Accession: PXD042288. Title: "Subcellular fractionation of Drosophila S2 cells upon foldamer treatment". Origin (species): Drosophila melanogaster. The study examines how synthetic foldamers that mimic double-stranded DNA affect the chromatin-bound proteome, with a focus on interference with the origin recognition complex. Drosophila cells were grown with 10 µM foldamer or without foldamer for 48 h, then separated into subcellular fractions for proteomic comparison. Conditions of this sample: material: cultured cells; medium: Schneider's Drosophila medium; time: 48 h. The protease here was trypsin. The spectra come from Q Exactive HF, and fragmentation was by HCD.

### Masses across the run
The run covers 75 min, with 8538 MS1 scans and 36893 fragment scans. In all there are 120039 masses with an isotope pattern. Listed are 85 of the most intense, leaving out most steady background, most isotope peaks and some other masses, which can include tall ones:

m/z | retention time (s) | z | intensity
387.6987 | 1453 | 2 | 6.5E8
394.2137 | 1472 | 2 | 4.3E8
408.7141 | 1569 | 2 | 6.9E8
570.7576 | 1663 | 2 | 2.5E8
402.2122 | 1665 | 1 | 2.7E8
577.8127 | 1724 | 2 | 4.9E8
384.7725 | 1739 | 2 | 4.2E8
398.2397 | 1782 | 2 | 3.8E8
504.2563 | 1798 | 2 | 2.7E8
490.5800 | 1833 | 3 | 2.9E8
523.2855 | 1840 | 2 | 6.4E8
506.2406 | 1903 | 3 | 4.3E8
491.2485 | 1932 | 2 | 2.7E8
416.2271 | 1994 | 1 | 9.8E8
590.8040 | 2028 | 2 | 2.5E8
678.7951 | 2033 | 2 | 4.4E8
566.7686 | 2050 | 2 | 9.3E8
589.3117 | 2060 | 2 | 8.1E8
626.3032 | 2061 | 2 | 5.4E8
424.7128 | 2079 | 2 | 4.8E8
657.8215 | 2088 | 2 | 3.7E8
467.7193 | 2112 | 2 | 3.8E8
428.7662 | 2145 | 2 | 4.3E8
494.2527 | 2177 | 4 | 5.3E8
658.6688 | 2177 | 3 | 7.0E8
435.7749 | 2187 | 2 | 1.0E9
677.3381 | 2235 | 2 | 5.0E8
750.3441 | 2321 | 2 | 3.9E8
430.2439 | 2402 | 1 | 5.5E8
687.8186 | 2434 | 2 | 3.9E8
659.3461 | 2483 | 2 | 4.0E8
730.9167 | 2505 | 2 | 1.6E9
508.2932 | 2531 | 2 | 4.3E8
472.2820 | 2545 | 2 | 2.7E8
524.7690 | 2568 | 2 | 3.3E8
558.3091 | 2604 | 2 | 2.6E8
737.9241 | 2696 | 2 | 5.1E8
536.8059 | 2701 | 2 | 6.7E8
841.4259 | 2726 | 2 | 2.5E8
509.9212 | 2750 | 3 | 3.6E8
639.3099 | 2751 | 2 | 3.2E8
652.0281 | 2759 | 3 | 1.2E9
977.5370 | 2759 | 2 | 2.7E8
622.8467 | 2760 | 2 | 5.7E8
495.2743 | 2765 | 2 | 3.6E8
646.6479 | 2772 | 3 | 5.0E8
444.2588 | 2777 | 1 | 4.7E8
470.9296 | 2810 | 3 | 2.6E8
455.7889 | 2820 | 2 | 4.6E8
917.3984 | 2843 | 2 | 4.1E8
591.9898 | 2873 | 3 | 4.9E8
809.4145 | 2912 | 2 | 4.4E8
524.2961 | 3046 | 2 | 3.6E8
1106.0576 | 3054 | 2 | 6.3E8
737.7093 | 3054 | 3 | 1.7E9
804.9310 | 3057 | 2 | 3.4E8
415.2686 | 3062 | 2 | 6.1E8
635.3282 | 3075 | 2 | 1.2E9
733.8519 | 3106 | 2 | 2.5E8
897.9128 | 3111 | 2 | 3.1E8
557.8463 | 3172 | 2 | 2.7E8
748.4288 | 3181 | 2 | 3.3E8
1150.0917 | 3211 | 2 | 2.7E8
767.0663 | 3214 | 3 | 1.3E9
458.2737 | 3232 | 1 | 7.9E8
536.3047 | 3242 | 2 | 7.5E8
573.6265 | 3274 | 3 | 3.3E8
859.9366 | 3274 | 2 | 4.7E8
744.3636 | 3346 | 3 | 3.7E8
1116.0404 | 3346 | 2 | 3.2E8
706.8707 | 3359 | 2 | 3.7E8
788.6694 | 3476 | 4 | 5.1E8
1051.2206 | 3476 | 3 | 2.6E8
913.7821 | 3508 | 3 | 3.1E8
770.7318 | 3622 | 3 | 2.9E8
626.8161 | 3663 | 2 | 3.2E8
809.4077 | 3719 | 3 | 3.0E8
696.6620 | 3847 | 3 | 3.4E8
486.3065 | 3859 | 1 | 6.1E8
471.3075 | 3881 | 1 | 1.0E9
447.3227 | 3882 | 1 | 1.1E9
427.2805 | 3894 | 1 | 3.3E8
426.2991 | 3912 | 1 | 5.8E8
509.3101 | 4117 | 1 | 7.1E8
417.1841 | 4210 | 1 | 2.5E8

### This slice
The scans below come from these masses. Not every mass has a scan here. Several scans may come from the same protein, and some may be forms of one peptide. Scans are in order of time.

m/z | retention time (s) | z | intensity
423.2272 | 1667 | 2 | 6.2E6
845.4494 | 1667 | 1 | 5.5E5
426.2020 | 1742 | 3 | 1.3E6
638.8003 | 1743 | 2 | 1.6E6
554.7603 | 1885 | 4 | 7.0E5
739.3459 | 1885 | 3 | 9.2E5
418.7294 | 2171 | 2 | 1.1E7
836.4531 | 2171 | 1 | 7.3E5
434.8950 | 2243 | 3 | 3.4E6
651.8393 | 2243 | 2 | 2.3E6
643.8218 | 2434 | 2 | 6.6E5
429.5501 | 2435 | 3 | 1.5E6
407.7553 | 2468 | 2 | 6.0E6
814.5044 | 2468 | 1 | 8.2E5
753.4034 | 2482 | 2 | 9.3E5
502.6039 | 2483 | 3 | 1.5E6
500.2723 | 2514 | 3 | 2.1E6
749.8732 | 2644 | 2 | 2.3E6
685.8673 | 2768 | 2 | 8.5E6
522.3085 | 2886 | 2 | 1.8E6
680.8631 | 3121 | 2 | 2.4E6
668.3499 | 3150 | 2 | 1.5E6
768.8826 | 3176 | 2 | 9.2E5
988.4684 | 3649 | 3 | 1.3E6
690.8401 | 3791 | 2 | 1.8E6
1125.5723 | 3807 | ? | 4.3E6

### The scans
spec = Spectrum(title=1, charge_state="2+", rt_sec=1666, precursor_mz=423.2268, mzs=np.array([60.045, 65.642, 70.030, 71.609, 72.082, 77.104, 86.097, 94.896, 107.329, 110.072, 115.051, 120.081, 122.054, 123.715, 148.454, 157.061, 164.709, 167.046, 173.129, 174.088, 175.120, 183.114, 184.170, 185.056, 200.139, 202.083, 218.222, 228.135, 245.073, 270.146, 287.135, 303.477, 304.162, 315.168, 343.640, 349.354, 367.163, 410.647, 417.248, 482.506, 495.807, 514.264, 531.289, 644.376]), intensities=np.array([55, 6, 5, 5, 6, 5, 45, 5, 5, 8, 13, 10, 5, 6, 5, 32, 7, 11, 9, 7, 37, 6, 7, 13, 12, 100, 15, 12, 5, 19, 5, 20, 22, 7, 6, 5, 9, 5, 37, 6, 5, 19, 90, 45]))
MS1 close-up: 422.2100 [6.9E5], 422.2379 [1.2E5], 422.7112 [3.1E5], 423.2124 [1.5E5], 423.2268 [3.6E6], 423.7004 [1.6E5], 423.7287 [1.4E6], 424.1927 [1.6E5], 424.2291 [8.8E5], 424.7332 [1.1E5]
Labelled peaks:
* 60.045 = a1
* 86.097 = immonium L/I
* 174.088 = a2
* 175.120 = y1
* 185.056 = b2-NH3
* 200.139 = int. NI-CO
* 202.083 = b2
* 228.135 = int. NI
* 287.135 = y2-NH3
* 304.162 = y2
* 315.168 = b3
* 417.248 = y3
* 514.264 = y4-NH3
* 531.289 = y4
* 644.376 = y5
ID: SNINIER
Confidence in the match: secure
Could also be: none
From: LD39986p (Rab10, O15971)

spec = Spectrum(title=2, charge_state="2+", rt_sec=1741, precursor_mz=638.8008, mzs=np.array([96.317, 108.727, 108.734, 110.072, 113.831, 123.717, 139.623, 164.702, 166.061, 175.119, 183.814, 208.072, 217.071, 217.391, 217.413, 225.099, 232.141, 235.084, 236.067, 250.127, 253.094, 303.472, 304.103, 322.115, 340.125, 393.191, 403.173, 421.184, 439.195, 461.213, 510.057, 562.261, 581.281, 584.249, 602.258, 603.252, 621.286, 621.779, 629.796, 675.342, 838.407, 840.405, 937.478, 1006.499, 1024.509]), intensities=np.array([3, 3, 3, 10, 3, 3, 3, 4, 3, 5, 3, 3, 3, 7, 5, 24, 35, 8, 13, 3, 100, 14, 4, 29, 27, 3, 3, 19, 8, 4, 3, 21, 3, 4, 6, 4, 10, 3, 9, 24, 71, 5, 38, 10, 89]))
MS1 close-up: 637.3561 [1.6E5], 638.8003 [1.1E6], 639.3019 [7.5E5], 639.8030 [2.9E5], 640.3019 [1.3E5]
Labelled peaks:
* 110.072 = immonium H
* 175.119 = y1
* 225.099 = a2
* 232.141 = y2
* 235.084 = b2-H2O
* 253.094 = b2
* 322.115 = b3-H2O
* 340.125 = b3
* 421.184 = b4-H2O
* 439.195 = b4
* 461.213 = y4
* 562.261 = y5
* 581.281 = y10^2
* 584.249 = b5-H2O
* 602.258 = b5
* 629.796 = precursor-H2O^2
* 675.342 = y6
* 838.407 = y7
* 937.478 = y8
* 1006.499 = y9-H2O
* 1024.509 = y9
ID: DHSVYLTNDGR
Confidence in the match: secure
Could also be: none
From: Aspartate aminotransferase (Got2-RA, H5V866)

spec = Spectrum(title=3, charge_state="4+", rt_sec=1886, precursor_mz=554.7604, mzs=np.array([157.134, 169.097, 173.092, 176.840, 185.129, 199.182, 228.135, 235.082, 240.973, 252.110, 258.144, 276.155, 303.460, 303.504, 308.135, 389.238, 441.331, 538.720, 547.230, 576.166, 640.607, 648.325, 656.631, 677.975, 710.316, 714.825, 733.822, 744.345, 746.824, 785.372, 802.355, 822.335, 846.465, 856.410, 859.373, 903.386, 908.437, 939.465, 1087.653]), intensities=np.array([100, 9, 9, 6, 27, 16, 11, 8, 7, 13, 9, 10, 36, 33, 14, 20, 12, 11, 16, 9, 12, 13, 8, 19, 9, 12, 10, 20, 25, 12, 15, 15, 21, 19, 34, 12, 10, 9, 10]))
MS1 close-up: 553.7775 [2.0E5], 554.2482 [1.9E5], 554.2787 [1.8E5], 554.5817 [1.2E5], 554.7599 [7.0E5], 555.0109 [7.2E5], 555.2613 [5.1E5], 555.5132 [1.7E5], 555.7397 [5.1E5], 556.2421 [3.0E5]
Labelled peaks:
* 157.134 = a2
* 185.129 = b2
* 258.144 = y2-H2O
* 276.155 = y2
* 389.238 = y3
* 648.325 = y6
* 677.975 = y17^3
* 733.822 = y12^2
* 785.372 = y7
* 802.355 = y13^2
* 856.410 = y8
ID: ALLNNSHYYHM[Oxidation]AHSGDLEK
Confidence in the match: probable
Could also be: none
From: Dihydrolipoyl dehydrogenase (Dld, Q9VVL7)

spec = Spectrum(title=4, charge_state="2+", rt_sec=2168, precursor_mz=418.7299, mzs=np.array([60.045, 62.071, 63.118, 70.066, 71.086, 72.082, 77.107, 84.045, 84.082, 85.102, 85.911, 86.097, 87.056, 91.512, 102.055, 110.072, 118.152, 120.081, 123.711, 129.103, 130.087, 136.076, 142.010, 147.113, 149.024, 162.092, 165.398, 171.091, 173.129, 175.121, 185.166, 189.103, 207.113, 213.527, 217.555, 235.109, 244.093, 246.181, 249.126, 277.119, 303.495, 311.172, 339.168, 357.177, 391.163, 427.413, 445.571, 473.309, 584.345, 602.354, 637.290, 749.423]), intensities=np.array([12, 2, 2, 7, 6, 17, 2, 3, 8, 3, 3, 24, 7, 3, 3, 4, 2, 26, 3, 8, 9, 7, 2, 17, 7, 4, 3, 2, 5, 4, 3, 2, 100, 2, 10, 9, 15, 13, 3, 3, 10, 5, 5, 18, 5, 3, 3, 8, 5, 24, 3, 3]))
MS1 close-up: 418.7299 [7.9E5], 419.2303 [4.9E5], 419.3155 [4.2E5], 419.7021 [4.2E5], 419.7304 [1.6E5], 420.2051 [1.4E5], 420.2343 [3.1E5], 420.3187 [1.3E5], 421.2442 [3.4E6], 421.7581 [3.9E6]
Labelled peaks:
* 60.045 = a1
* 72.082 = immonium V
* 84.045 = immonium E-H2O
* 84.082 = immonium K-NH3
* 86.097 = immonium L/I
* 87.056 = immonium N
* 102.055 = immonium E
* 120.081 = immonium F
* 129.103 = y1-H2O
* 130.087 = y1-NH3
* 147.113 = y1
* 207.113 = a2
* 235.109 = b2
* 244.093 = int. EN
* 246.181 = y2
* 249.126 = int. FE-CO
* 277.119 = int. FE
* 339.168 = int. ENI-H2O
* 357.177 = int. ENI
* 391.163 = int. FEN
* 473.309 = y4
* 584.345 = y5-H2O
* 602.354 = y5
* 749.423 = y6
ID: SFENIVK
Confidence in the match: secure
Could also be: none
From: LD39986p (Rab10, O15971)

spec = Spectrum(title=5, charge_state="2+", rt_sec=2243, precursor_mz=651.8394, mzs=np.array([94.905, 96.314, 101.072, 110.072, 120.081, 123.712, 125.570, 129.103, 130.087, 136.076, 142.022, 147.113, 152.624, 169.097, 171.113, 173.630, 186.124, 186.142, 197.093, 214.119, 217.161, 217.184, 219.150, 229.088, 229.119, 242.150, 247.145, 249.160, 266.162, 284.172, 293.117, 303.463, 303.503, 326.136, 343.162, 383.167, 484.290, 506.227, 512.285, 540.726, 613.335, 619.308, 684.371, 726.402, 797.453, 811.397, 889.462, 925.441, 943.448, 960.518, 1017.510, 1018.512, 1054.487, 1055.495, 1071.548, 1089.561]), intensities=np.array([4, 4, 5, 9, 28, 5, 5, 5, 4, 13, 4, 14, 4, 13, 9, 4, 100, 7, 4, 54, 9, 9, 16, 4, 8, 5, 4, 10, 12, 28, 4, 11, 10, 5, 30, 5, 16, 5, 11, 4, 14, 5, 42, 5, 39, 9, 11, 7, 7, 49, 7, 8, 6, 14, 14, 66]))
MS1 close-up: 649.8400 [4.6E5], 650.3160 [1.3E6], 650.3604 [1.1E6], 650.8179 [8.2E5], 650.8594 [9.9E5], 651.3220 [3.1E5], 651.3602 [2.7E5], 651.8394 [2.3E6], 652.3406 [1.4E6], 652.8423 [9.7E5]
Labelled peaks:
* 110.072 = immonium H
* 129.103 = y1-H2O
* 130.087 = y1-NH3
* 136.076 = immonium Y
* 147.113 = y1
* 186.124 = a2
* 197.093 = b2-NH3
* 214.119 = b2
* 229.119 = int. VE
* 266.162 = y2-H2O
* 284.172 = y2
* 293.117 = int. EY
* 326.136 = b3-NH3
* 343.162 = b3
* 484.290 = y4
* 506.227 = b4
* 613.335 = y5
* 619.308 = b5
* 684.371 = y6
* 797.453 = y7
* 960.518 = y8
* 1071.548 = y9-H2O
* 1089.561 = y9
ID: NVEYLAESIHK
Confidence in the match: secure
Could also be: none
From: Aspartate aminotransferase (Got2-RA, H5V866)

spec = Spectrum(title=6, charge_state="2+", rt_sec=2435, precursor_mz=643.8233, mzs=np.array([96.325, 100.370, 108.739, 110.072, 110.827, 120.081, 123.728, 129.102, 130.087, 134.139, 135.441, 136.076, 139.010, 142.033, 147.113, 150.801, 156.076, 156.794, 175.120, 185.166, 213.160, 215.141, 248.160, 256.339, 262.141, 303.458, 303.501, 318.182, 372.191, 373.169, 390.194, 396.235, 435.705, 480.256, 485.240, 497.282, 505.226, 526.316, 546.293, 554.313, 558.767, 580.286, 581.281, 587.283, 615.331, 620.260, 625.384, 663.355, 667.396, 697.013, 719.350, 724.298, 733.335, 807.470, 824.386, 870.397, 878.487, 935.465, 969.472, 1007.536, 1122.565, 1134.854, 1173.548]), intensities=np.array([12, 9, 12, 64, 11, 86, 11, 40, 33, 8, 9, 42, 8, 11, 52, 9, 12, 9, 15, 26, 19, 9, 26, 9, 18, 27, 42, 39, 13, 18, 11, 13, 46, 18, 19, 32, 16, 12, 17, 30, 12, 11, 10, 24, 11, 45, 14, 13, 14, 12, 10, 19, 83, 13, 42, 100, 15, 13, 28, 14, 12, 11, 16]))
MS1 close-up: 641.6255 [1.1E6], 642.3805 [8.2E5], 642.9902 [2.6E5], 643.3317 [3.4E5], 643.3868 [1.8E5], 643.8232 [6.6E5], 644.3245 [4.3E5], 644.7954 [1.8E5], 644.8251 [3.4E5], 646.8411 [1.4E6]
Labelled peaks:
* 110.072 = immonium H
* 120.081 = immonium F
* 129.102 = y1-H2O
* 130.087 = y1-NH3
* 147.113 = y1
* 262.141 = y2
* 318.182 = b3
* 372.191 = y3-H2O
* 373.169 = y3-NH3
* 390.194 = y3
* 435.705 = y7^2
* 485.240 = y8^2
* 505.226 = y4
* 526.316 = a5
* 554.313 = b5
* 558.767 = y9^2
* 587.283 = y10^2
* 620.260 = y5
* 667.396 = b6
* 733.335 = y6
* 870.397 = y7
* 969.472 = y8
* 1173.548 = y10
ID: LGFVHLDDQDK
Confidence in the match: secure
Could also be: none
From: Nuclear receptor-binding protein homolog (Madm, Q9Y0Y6)

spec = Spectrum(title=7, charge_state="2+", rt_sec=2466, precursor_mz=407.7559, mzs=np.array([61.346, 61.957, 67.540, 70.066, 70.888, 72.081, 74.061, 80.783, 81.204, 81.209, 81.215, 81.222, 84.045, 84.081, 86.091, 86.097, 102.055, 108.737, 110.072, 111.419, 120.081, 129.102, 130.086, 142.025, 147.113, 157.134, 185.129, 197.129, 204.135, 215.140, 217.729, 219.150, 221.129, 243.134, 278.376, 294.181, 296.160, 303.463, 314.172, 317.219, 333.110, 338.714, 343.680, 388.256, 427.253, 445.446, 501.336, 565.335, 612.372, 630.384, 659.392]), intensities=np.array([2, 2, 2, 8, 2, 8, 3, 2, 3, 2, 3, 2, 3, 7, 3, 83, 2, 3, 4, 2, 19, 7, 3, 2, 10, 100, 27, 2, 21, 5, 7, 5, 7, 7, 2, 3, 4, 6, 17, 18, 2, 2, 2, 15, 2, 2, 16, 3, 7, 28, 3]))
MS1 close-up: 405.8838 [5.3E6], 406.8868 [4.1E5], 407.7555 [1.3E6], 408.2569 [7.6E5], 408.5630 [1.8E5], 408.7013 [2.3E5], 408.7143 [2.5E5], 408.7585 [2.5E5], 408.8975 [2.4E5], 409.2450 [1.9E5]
Labelled peaks:
* 84.045 = immonium E-H2O
* 84.081 = immonium K-NH3
* 86.097 = immonium L/I
* 102.055 = immonium E
* 129.102 = y1-H2O
* 130.086 = y1-NH3
* 147.113 = y1
* 157.134 = a2
* 185.129 = b2
* 204.135 = y2
* 215.140 = int. IE-CO
* 243.134 = int. IE
* 296.160 = b3-H2O
* 314.172 = b3
* 317.219 = y3
* 388.256 = y4
* 427.253 = b4
* 501.336 = y5
* 612.372 = y6-H2O
* 630.384 = y6
ID: AIELALGK
Confidence in the match: secure
Could also be: none
From: Aspartate aminotransferase (Got2-RA, H5V866)

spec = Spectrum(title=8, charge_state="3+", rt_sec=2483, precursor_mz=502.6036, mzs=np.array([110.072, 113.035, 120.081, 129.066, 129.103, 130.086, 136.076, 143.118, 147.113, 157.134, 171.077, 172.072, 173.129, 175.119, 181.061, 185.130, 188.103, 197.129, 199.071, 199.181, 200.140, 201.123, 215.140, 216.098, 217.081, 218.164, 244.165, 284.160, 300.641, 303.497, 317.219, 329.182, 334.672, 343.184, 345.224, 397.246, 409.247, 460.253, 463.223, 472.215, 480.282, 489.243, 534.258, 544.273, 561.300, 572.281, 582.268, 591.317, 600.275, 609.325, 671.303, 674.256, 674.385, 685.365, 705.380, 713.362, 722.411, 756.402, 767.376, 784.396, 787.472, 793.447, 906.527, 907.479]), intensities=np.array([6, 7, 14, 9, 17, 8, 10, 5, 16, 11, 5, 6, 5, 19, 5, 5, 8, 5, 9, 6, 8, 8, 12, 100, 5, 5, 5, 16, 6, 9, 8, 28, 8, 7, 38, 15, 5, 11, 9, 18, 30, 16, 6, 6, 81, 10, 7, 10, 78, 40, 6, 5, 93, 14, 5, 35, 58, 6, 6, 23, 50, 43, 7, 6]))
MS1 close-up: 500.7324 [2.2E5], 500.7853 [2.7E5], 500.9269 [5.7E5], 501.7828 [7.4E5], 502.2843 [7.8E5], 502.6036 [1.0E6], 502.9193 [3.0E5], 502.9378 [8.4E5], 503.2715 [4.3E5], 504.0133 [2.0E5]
Labelled peaks:
* 129.103 = y1-H2O
* 130.086 = y1-NH3
* 136.076 = immonium Y
* 147.113 = y1
* 300.641 = b5^2
* 317.219 = y3
* 472.215 = b4
* 480.282 = y4
* 572.281 = a5
* 582.268 = b5-H2O
* 591.317 = y5-H2O
* 600.275 = b5
* 609.325 = y5
* 685.365 = a6
* 705.380 = y6-NH3
* 713.362 = b6
* 722.411 = y6
* 756.402 = a7
* 767.376 = b7-NH3
* 784.396 = b7
* 793.447 = y7
* 906.527 = y8
ID: ERGEQLAIEYGIK
Confidence in the match: secure
Could also be: none
From: a variant or close relative of LD39986p (Rab10, O15971)

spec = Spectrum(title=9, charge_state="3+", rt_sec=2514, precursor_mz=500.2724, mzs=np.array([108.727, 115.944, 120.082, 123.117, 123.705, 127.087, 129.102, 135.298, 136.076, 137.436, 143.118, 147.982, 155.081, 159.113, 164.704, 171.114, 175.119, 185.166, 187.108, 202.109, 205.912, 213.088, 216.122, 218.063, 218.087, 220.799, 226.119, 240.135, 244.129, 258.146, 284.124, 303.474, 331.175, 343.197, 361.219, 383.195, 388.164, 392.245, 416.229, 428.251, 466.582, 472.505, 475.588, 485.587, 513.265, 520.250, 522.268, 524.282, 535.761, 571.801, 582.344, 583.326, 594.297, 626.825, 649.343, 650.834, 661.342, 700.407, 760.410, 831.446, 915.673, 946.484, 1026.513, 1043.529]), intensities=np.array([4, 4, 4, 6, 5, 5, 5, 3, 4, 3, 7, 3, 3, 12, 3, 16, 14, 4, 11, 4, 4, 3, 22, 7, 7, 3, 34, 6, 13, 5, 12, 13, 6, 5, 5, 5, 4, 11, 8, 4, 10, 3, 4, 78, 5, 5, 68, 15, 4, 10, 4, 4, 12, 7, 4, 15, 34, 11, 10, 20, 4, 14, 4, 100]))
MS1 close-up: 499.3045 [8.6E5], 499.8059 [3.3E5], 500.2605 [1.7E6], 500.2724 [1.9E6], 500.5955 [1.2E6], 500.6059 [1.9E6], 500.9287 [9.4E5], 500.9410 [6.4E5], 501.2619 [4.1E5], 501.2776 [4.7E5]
Labelled peaks:
* 136.076 = immonium Y
* 143.118 = a2
* 159.113 = int. SV-CO
* 171.114 = b2
* 175.119 = y1
* 187.108 = int. SV
* 213.088 = int. PD
* 226.119 = int. GSV-H2O
* 240.135 = b3-H2O
* 244.129 = int. GSV
* 258.146 = b3
* 284.124 = int. PDA
* 331.175 = y5^2
* 343.197 = int. GSVV
* 361.219 = y3
* 383.195 = int. VPDA
* 388.164 = int. HYS
* 416.229 = y7^2
* 513.265 = y9-H2O^2
* 520.250 = int. PDAVH
* 522.268 = y9^2
* 524.282 = y4
* 571.801 = y10^2
* 661.342 = y5
* 760.410 = y6
* 831.446 = y7
* 946.484 = y8
* 1026.513 = y9-NH3
* 1043.529 = y9
ID: IGSVVPDAVHYSVR
Confidence in the match: secure
Could also be: none
From: Nuclear receptor-binding protein homolog (Madm, Q9Y0Y6)

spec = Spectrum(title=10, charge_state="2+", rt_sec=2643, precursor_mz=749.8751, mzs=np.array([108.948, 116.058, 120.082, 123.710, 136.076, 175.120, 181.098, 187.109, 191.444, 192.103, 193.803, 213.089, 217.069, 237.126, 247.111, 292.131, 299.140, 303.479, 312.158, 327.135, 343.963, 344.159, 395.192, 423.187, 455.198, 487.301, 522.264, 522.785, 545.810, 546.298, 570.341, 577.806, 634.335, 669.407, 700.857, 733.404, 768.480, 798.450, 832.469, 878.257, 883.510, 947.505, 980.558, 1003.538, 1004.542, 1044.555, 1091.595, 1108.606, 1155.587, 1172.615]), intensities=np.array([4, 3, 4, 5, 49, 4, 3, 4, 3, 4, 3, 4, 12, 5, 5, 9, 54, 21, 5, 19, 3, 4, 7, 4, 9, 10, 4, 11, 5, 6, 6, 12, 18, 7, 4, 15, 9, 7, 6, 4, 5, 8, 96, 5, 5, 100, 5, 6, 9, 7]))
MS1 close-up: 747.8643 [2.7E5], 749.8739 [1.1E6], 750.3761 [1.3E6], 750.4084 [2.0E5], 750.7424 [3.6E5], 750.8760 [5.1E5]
Labelled peaks:
* 136.076 = immonium Y
* 175.120 = y1
* 213.089 = int. PD
* 247.111 = int. VM[Oxidation]
* 292.131 = int. YQ
* 299.140 = a2
* 312.158 = int. PDV
* 327.135 = b2
* 455.198 = b3
* 487.301 = y4
* 522.785 = y9^2
* 570.341 = y5-CH4SO
* 577.806 = y10-H2O^2
* 634.335 = y5
* 669.407 = y6-CH4SO
* 733.404 = y6
* 768.480 = y7-CH4SO
* 832.469 = y7
* 947.505 = y8
* 980.558 = y9-CH4SO
* 1044.555 = y9
* 1155.587 = y10-NH3
* 1172.615 = y10
ID: YYQPDVVM[Oxidation]AQLR
Confidence in the match: secure
Could also be: none
From: Nuclear receptor-binding protein homolog (Madm, Q9Y0Y6)

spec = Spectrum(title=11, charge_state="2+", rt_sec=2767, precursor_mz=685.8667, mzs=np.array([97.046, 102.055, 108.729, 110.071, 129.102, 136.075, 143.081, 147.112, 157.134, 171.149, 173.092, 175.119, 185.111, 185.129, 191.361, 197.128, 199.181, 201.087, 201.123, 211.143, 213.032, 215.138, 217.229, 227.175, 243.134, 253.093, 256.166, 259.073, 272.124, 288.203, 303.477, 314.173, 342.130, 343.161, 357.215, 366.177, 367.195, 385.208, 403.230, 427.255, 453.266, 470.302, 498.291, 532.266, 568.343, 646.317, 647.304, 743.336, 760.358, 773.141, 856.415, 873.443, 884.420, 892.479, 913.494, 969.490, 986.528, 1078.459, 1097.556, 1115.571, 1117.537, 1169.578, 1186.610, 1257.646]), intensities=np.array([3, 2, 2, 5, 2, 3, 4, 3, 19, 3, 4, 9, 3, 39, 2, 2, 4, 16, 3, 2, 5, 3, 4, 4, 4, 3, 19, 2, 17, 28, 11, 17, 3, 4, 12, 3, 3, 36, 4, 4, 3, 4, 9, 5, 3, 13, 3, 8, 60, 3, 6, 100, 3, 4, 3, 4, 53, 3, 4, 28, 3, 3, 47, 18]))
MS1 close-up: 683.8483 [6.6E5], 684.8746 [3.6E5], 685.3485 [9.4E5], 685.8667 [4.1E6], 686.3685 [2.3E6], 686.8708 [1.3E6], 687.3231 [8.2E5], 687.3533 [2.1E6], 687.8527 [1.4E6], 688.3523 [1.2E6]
Labelled peaks:
* 102.055 = immonium E
* 143.081 = int. AA
* 157.134 = a2
* 173.092 = int. AE-CO
* 175.119 = y1
* 185.129 = b2
* 199.181 = int. IL-CO
* 201.087 = int. AE
* 215.138 = int. EI-CO
* 227.175 = int. IL
* 243.134 = int. EI
* 256.166 = b3
* 272.124 = int. AAE
* 288.203 = y2
* 314.173 = int. AEI
* 357.215 = a4
* 367.195 = b4-H2O
* 385.208 = b4
* 403.230 = y3
* 427.255 = int. AEIL
* 498.291 = b5
* 646.317 = y5
* 743.336 = y6-NH3
* 760.358 = y6
* 856.415 = y7-NH3
* 873.443 = y7
* 986.528 = y8
* 1097.556 = y9-H2O
* 1115.571 = y9
* 1169.578 = y10-NH3
* 1186.610 = y10
* 1257.646 = y11
ID: IAAEILNNEDLR
Confidence in the match: secure
Could also be: none
From: Aspartate aminotransferase (Got2-RA, H5V866)

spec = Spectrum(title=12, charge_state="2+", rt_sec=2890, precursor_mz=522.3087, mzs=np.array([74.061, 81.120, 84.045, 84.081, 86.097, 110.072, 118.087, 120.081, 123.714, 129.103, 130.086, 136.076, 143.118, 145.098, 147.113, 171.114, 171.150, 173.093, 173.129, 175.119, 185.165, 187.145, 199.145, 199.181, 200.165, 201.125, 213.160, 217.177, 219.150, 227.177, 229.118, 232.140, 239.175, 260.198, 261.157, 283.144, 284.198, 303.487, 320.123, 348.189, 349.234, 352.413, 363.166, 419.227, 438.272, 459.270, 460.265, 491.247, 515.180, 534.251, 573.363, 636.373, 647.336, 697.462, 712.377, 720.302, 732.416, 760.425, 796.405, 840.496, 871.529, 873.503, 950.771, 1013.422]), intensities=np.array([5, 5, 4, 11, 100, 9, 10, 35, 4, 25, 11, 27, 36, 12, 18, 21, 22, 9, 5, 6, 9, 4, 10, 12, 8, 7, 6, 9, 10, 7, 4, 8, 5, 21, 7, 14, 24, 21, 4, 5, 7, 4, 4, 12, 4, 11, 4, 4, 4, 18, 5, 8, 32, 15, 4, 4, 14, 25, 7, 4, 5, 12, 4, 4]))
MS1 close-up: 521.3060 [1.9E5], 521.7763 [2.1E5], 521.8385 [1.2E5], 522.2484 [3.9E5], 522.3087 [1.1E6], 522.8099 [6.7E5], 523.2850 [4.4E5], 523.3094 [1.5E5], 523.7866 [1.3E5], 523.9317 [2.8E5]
Labelled peaks:
* 84.081 = immonium K-NH3
* 86.097 = immonium L/I
* 129.103 = y1-H2O
* 130.086 = y1-NH3
* 143.118 = a2
* 147.113 = y1
* 171.114 = b2
* 199.181 = int. IL-CO
* 201.125 = int. LD-CO
* 227.177 = int. IL
* 229.118 = int. LD
* 261.157 = y2
* 284.198 = b3
* 348.189 = y3
* 419.227 = y4
* 534.251 = y5
* 647.336 = y6
* 760.425 = y7
* 873.503 = y8
ID: GILLLDASNK
Confidence in the match: secure
Could also be: none
From: ER membrane protein complex subunit 1 (EMC1, Q9VHY6)

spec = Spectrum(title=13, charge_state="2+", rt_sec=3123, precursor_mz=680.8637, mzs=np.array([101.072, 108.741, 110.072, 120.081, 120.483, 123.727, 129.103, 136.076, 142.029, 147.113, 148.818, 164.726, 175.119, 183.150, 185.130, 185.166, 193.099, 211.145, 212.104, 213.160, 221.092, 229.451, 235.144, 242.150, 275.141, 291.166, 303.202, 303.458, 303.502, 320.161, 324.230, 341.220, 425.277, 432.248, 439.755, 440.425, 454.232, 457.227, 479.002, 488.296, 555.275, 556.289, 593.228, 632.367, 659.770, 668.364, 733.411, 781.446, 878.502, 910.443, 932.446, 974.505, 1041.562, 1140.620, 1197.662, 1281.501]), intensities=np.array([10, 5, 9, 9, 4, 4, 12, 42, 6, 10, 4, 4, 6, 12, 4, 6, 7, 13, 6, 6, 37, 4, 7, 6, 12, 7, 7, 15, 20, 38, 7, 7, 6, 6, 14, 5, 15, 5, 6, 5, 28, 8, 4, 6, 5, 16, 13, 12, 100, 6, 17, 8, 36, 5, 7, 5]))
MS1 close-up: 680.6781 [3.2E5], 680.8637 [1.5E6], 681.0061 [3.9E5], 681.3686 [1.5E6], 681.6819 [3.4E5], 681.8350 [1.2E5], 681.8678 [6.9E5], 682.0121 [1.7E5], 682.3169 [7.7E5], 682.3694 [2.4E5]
Labelled peaks:
* 129.103 = y1-H2O
* 136.076 = immonium Y
* 147.113 = y1
* 183.150 = int. PL-CO
* 193.099 = a2
* 211.145 = int. PL
* 221.092 = b2
* 291.166 = y3
* 320.161 = b3
* 324.230 = int. PLI
* 425.277 = int. PLIT
* 439.755 = y8^2
* 454.232 = y4
* 555.275 = y5
* 668.364 = y6
* 781.446 = y7
* 878.502 = y8
* 1041.562 = y9
* 1140.620 = y10
* 1197.662 = y11
ID: YGVYPLITYSGK
Confidence in the match: secure
Could also be: none
From: Nuclear receptor-binding protein homolog (Madm, Q9Y0Y6)

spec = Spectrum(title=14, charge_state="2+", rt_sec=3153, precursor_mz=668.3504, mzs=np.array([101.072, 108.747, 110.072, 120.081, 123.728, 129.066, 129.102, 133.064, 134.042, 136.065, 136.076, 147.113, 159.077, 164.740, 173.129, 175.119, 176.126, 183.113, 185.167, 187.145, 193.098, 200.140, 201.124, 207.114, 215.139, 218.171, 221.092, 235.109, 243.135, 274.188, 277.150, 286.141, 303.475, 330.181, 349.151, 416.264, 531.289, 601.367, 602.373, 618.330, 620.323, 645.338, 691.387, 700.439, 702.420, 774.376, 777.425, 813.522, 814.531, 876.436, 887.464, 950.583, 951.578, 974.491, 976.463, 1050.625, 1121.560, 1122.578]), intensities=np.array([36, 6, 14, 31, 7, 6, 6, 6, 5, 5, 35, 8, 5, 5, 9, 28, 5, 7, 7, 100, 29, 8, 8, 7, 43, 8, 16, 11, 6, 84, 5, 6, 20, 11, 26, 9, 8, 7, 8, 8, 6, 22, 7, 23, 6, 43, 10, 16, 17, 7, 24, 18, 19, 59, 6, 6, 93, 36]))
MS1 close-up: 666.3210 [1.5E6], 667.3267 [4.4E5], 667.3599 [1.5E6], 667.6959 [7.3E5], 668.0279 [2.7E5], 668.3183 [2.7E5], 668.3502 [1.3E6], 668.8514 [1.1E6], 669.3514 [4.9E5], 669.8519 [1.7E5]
Labelled peaks:
* 101.072 = immonium Q
* 120.081 = immonium F
* 173.129 = int. SL-CO
* 175.119 = y1
* 183.113 = int. SL-H2O
* 187.145 = a2
* 201.124 = int. SL
* 207.114 = int. FS-CO
* 215.139 = b2
* 235.109 = int. FS
* 243.135 = int. LE
* 416.264 = y3
* 531.289 = y4
* 645.338 = y5
* 774.376 = y6
* 887.464 = y7
* 974.491 = y8
* 1121.560 = y9
ID: TIFSLENDLQR
Confidence in the match: secure
Could also be: none
From: Nuclear receptor-binding protein homolog (Madm, Q9Y0Y6)
Probably co-isolated: GYQVATGGTDVHLVLVDVR (3+, m/z 667.03): b2 221.092, y2 274.188, b3 349.151, y5 601.367, y6 700.439, y7 813.522, y8 950.583

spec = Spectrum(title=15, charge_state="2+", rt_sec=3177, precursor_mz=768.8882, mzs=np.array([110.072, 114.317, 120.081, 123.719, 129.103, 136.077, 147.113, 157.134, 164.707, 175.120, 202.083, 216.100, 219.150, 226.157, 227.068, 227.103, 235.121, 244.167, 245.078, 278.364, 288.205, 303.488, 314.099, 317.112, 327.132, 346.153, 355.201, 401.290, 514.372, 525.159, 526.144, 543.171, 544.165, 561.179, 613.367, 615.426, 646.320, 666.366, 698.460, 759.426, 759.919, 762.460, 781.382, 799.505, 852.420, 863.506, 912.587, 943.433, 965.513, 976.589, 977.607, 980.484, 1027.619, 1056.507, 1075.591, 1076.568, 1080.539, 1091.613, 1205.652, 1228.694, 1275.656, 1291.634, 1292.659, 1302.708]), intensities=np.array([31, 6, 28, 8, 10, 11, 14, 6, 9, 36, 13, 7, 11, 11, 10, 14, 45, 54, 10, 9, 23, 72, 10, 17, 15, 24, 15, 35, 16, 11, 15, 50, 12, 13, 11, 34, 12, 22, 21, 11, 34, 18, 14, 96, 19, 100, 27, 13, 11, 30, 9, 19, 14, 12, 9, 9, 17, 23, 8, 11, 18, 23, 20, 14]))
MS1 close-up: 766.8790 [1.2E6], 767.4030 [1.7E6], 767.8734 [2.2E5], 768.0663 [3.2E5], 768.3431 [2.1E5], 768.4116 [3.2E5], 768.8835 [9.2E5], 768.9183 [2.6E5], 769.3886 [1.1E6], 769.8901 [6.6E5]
Labelled peaks:
* 175.120 = y1
* 227.068 = b2-H2O
* 245.078 = b2
* 288.205 = y2
* 314.099 = b3-H2O
* 317.112 = int. DSN
* 401.290 = y3
* 514.372 = y4
* 543.171 = b5-H2O
* 561.179 = b5
* 615.426 = y5
* 698.460 = y6-CH4SO
* 762.460 = y6
* 799.505 = y7-CH4SO
* 863.506 = y7
* 912.587 = y8-CH4SO
* 976.589 = y8
* 1027.619 = y9-CH4SO
* 1091.613 = y9
* 1205.652 = y10
* 1228.694 = y11-CH4SO
* 1275.656 = y11-NH3
ID: EDSNDITM[Oxidation]TILLR
Confidence in the match: probable
Could also be: none
From: Nuclear receptor-binding protein homolog (Madm, Q9Y0Y6)

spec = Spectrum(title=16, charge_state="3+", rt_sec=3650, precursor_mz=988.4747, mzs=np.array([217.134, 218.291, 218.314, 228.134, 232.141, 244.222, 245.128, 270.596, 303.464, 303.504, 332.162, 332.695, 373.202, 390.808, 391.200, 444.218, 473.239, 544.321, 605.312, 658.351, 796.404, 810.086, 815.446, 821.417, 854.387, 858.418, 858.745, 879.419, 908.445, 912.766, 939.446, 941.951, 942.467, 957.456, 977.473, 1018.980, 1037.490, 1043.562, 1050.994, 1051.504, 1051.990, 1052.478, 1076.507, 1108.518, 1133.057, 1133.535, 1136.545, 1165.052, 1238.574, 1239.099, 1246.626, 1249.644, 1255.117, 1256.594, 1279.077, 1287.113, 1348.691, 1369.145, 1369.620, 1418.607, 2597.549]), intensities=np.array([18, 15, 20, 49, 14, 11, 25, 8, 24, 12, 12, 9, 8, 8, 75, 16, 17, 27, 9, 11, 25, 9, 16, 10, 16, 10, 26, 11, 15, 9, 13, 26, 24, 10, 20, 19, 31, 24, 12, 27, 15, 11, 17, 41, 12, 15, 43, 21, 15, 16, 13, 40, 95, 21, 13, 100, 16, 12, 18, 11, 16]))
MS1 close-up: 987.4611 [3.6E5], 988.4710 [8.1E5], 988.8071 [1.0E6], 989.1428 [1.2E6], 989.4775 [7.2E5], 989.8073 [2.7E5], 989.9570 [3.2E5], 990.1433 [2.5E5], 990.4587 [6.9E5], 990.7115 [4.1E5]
Labelled peaks:
* 228.134 = b2
* 391.200 = b3
* 473.239 = int. PFID
* 544.321 = y5
* 796.404 = y15^2
* 815.446 = y7
* 912.766 = y24^3
* 941.951 = y17^2
* 977.473 = y18^2
* 1043.562 = y9
* 1050.994 = y19^2
* 1051.504 = y19^2 iso1
* 1076.507 = y20-CH4SO^2
* 1108.518 = y20^2
* 1133.057 = y21-CH4SO^2
* 1165.052 = y21^2
* 1238.574 = y22^2
* 1255.117 = y23-CH4SO^2
* 1287.113 = y23^2
ID: NLYPFIDM[Oxidation]AYQGFATGDIDRDAQAVR
Confidence in the match: probable
Could also be: none
From: Aspartate aminotransferase (Got2-RA, H5V866)

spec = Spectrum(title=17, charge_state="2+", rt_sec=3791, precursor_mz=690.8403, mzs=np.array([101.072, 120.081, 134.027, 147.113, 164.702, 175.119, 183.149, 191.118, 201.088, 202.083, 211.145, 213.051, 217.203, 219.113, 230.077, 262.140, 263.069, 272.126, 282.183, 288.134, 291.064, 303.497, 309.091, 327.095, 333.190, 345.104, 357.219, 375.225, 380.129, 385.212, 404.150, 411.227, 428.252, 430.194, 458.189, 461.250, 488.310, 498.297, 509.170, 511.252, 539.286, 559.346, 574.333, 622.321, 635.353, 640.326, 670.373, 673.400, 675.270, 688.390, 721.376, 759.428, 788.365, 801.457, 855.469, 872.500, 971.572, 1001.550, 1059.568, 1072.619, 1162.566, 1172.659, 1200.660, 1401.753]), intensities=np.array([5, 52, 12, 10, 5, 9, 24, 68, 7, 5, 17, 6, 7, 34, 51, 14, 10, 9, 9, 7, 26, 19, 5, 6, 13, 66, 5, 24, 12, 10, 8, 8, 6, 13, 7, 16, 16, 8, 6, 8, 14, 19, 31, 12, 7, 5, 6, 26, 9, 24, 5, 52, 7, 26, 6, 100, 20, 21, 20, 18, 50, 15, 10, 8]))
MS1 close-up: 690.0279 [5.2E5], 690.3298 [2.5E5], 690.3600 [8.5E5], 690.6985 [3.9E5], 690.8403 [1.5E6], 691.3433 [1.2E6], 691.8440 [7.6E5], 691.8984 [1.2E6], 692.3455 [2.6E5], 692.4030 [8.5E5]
Labelled peaks:
* 120.081 = immonium F
* 147.113 = y1
* 191.118 = a2
* 201.088 = int. AE
* 219.113 = b2
* 262.140 = y2
* 263.069 = int. C[+58.0055]E-CO
* 272.126 = int. AEA
* 291.064 = int. C[+58.0055]E
* 309.091 = int. FC[+58.0055]
* 357.219 = y3-H2O
* 375.225 = y3
* 380.129 = b3
* 404.150 = int. C[+58.0055]EL
* 488.310 = y4
* 509.170 = b4
* 559.346 = y5
* 670.373 = y6-H2O
* 688.390 = y6
* 759.428 = y7
* 872.500 = y8
* 1001.550 = y9
* 1162.566 = y10
ID: AFC[+58.0055]ELAEAILDK
Confidence in the match: probable
Could also be: none
From: LD39986p (Rab10, O15971)

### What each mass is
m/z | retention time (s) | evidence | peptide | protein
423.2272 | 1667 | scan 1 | SNINIER | Rab10
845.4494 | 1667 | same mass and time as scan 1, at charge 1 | SNINIER | Rab10
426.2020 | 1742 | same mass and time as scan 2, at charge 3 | DHSVYLTNDGR | Got2-RA
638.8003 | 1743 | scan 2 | DHSVYLTNDGR | Got2-RA
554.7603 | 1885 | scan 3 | ALLNNSHYYHM[Oxidation]AHSGDLEK | Dld
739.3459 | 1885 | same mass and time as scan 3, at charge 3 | ALLNNSHYYHM[Oxidation]AHSGDLEK | Dld
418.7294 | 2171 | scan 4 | SFENIVK | Rab10
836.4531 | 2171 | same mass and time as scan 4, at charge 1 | SFENIVK | Rab10
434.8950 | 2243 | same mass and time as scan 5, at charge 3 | NVEYLAESIHK | Got2-RA
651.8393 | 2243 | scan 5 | NVEYLAESIHK | Got2-RA
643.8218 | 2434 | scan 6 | LGFVHLDDQDK | Madm
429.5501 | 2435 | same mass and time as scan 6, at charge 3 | LGFVHLDDQDK | Madm
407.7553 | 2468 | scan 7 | AIELALGK | Got2-RA
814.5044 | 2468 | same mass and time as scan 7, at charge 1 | AIELALGK | Got2-RA
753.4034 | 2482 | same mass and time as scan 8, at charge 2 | ERGEQLAIEYGIK | a variant or close relative of Rab10
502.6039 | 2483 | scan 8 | ERGEQLAIEYGIK | a variant or close relative of Rab10
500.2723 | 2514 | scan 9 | IGSVVPDAVHYSVR | Madm
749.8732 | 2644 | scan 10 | YYQPDVVM[Oxidation]AQLR | Madm
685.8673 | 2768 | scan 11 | IAAEILNNEDLR | Got2-RA
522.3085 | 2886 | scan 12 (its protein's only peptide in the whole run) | GILLLDASNK | EMC1 (rests on one peptide)
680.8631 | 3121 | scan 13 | YGVYPLITYSGK | Madm
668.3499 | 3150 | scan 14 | TIFSLENDLQR | Madm
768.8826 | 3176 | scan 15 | EDSNDITM[Oxidation]TILLR | Madm
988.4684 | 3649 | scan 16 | NLYPFIDM[Oxidation]AYQGFATGDIDRDAQAVR | Got2-RA
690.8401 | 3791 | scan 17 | AFC[+58.0055]ELAEAILDK | Rab10
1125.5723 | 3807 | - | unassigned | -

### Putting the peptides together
- Scans 1, 4, 8 and 17: 4 peptides of LD39986p (Rab10, O15971) or of its close relatives.
- Scans 2, 5, 7, 11 and 16: 5 peptides of Aspartate aminotransferase (Got2-RA, H5V866). These scans cover residues 111-118, 239-264, 328-339, 399-409 and 419-429 of its 432 residues.
- Scans 6, 9, 10, 13, 14 and 15: 6 peptides of Nuclear receptor-binding protein homolog (Madm, Q9Y0Y6). These scans cover residues 260-273, 339-349, 411-422, 451-462, 506-518 and 547-557 of its 637 residues.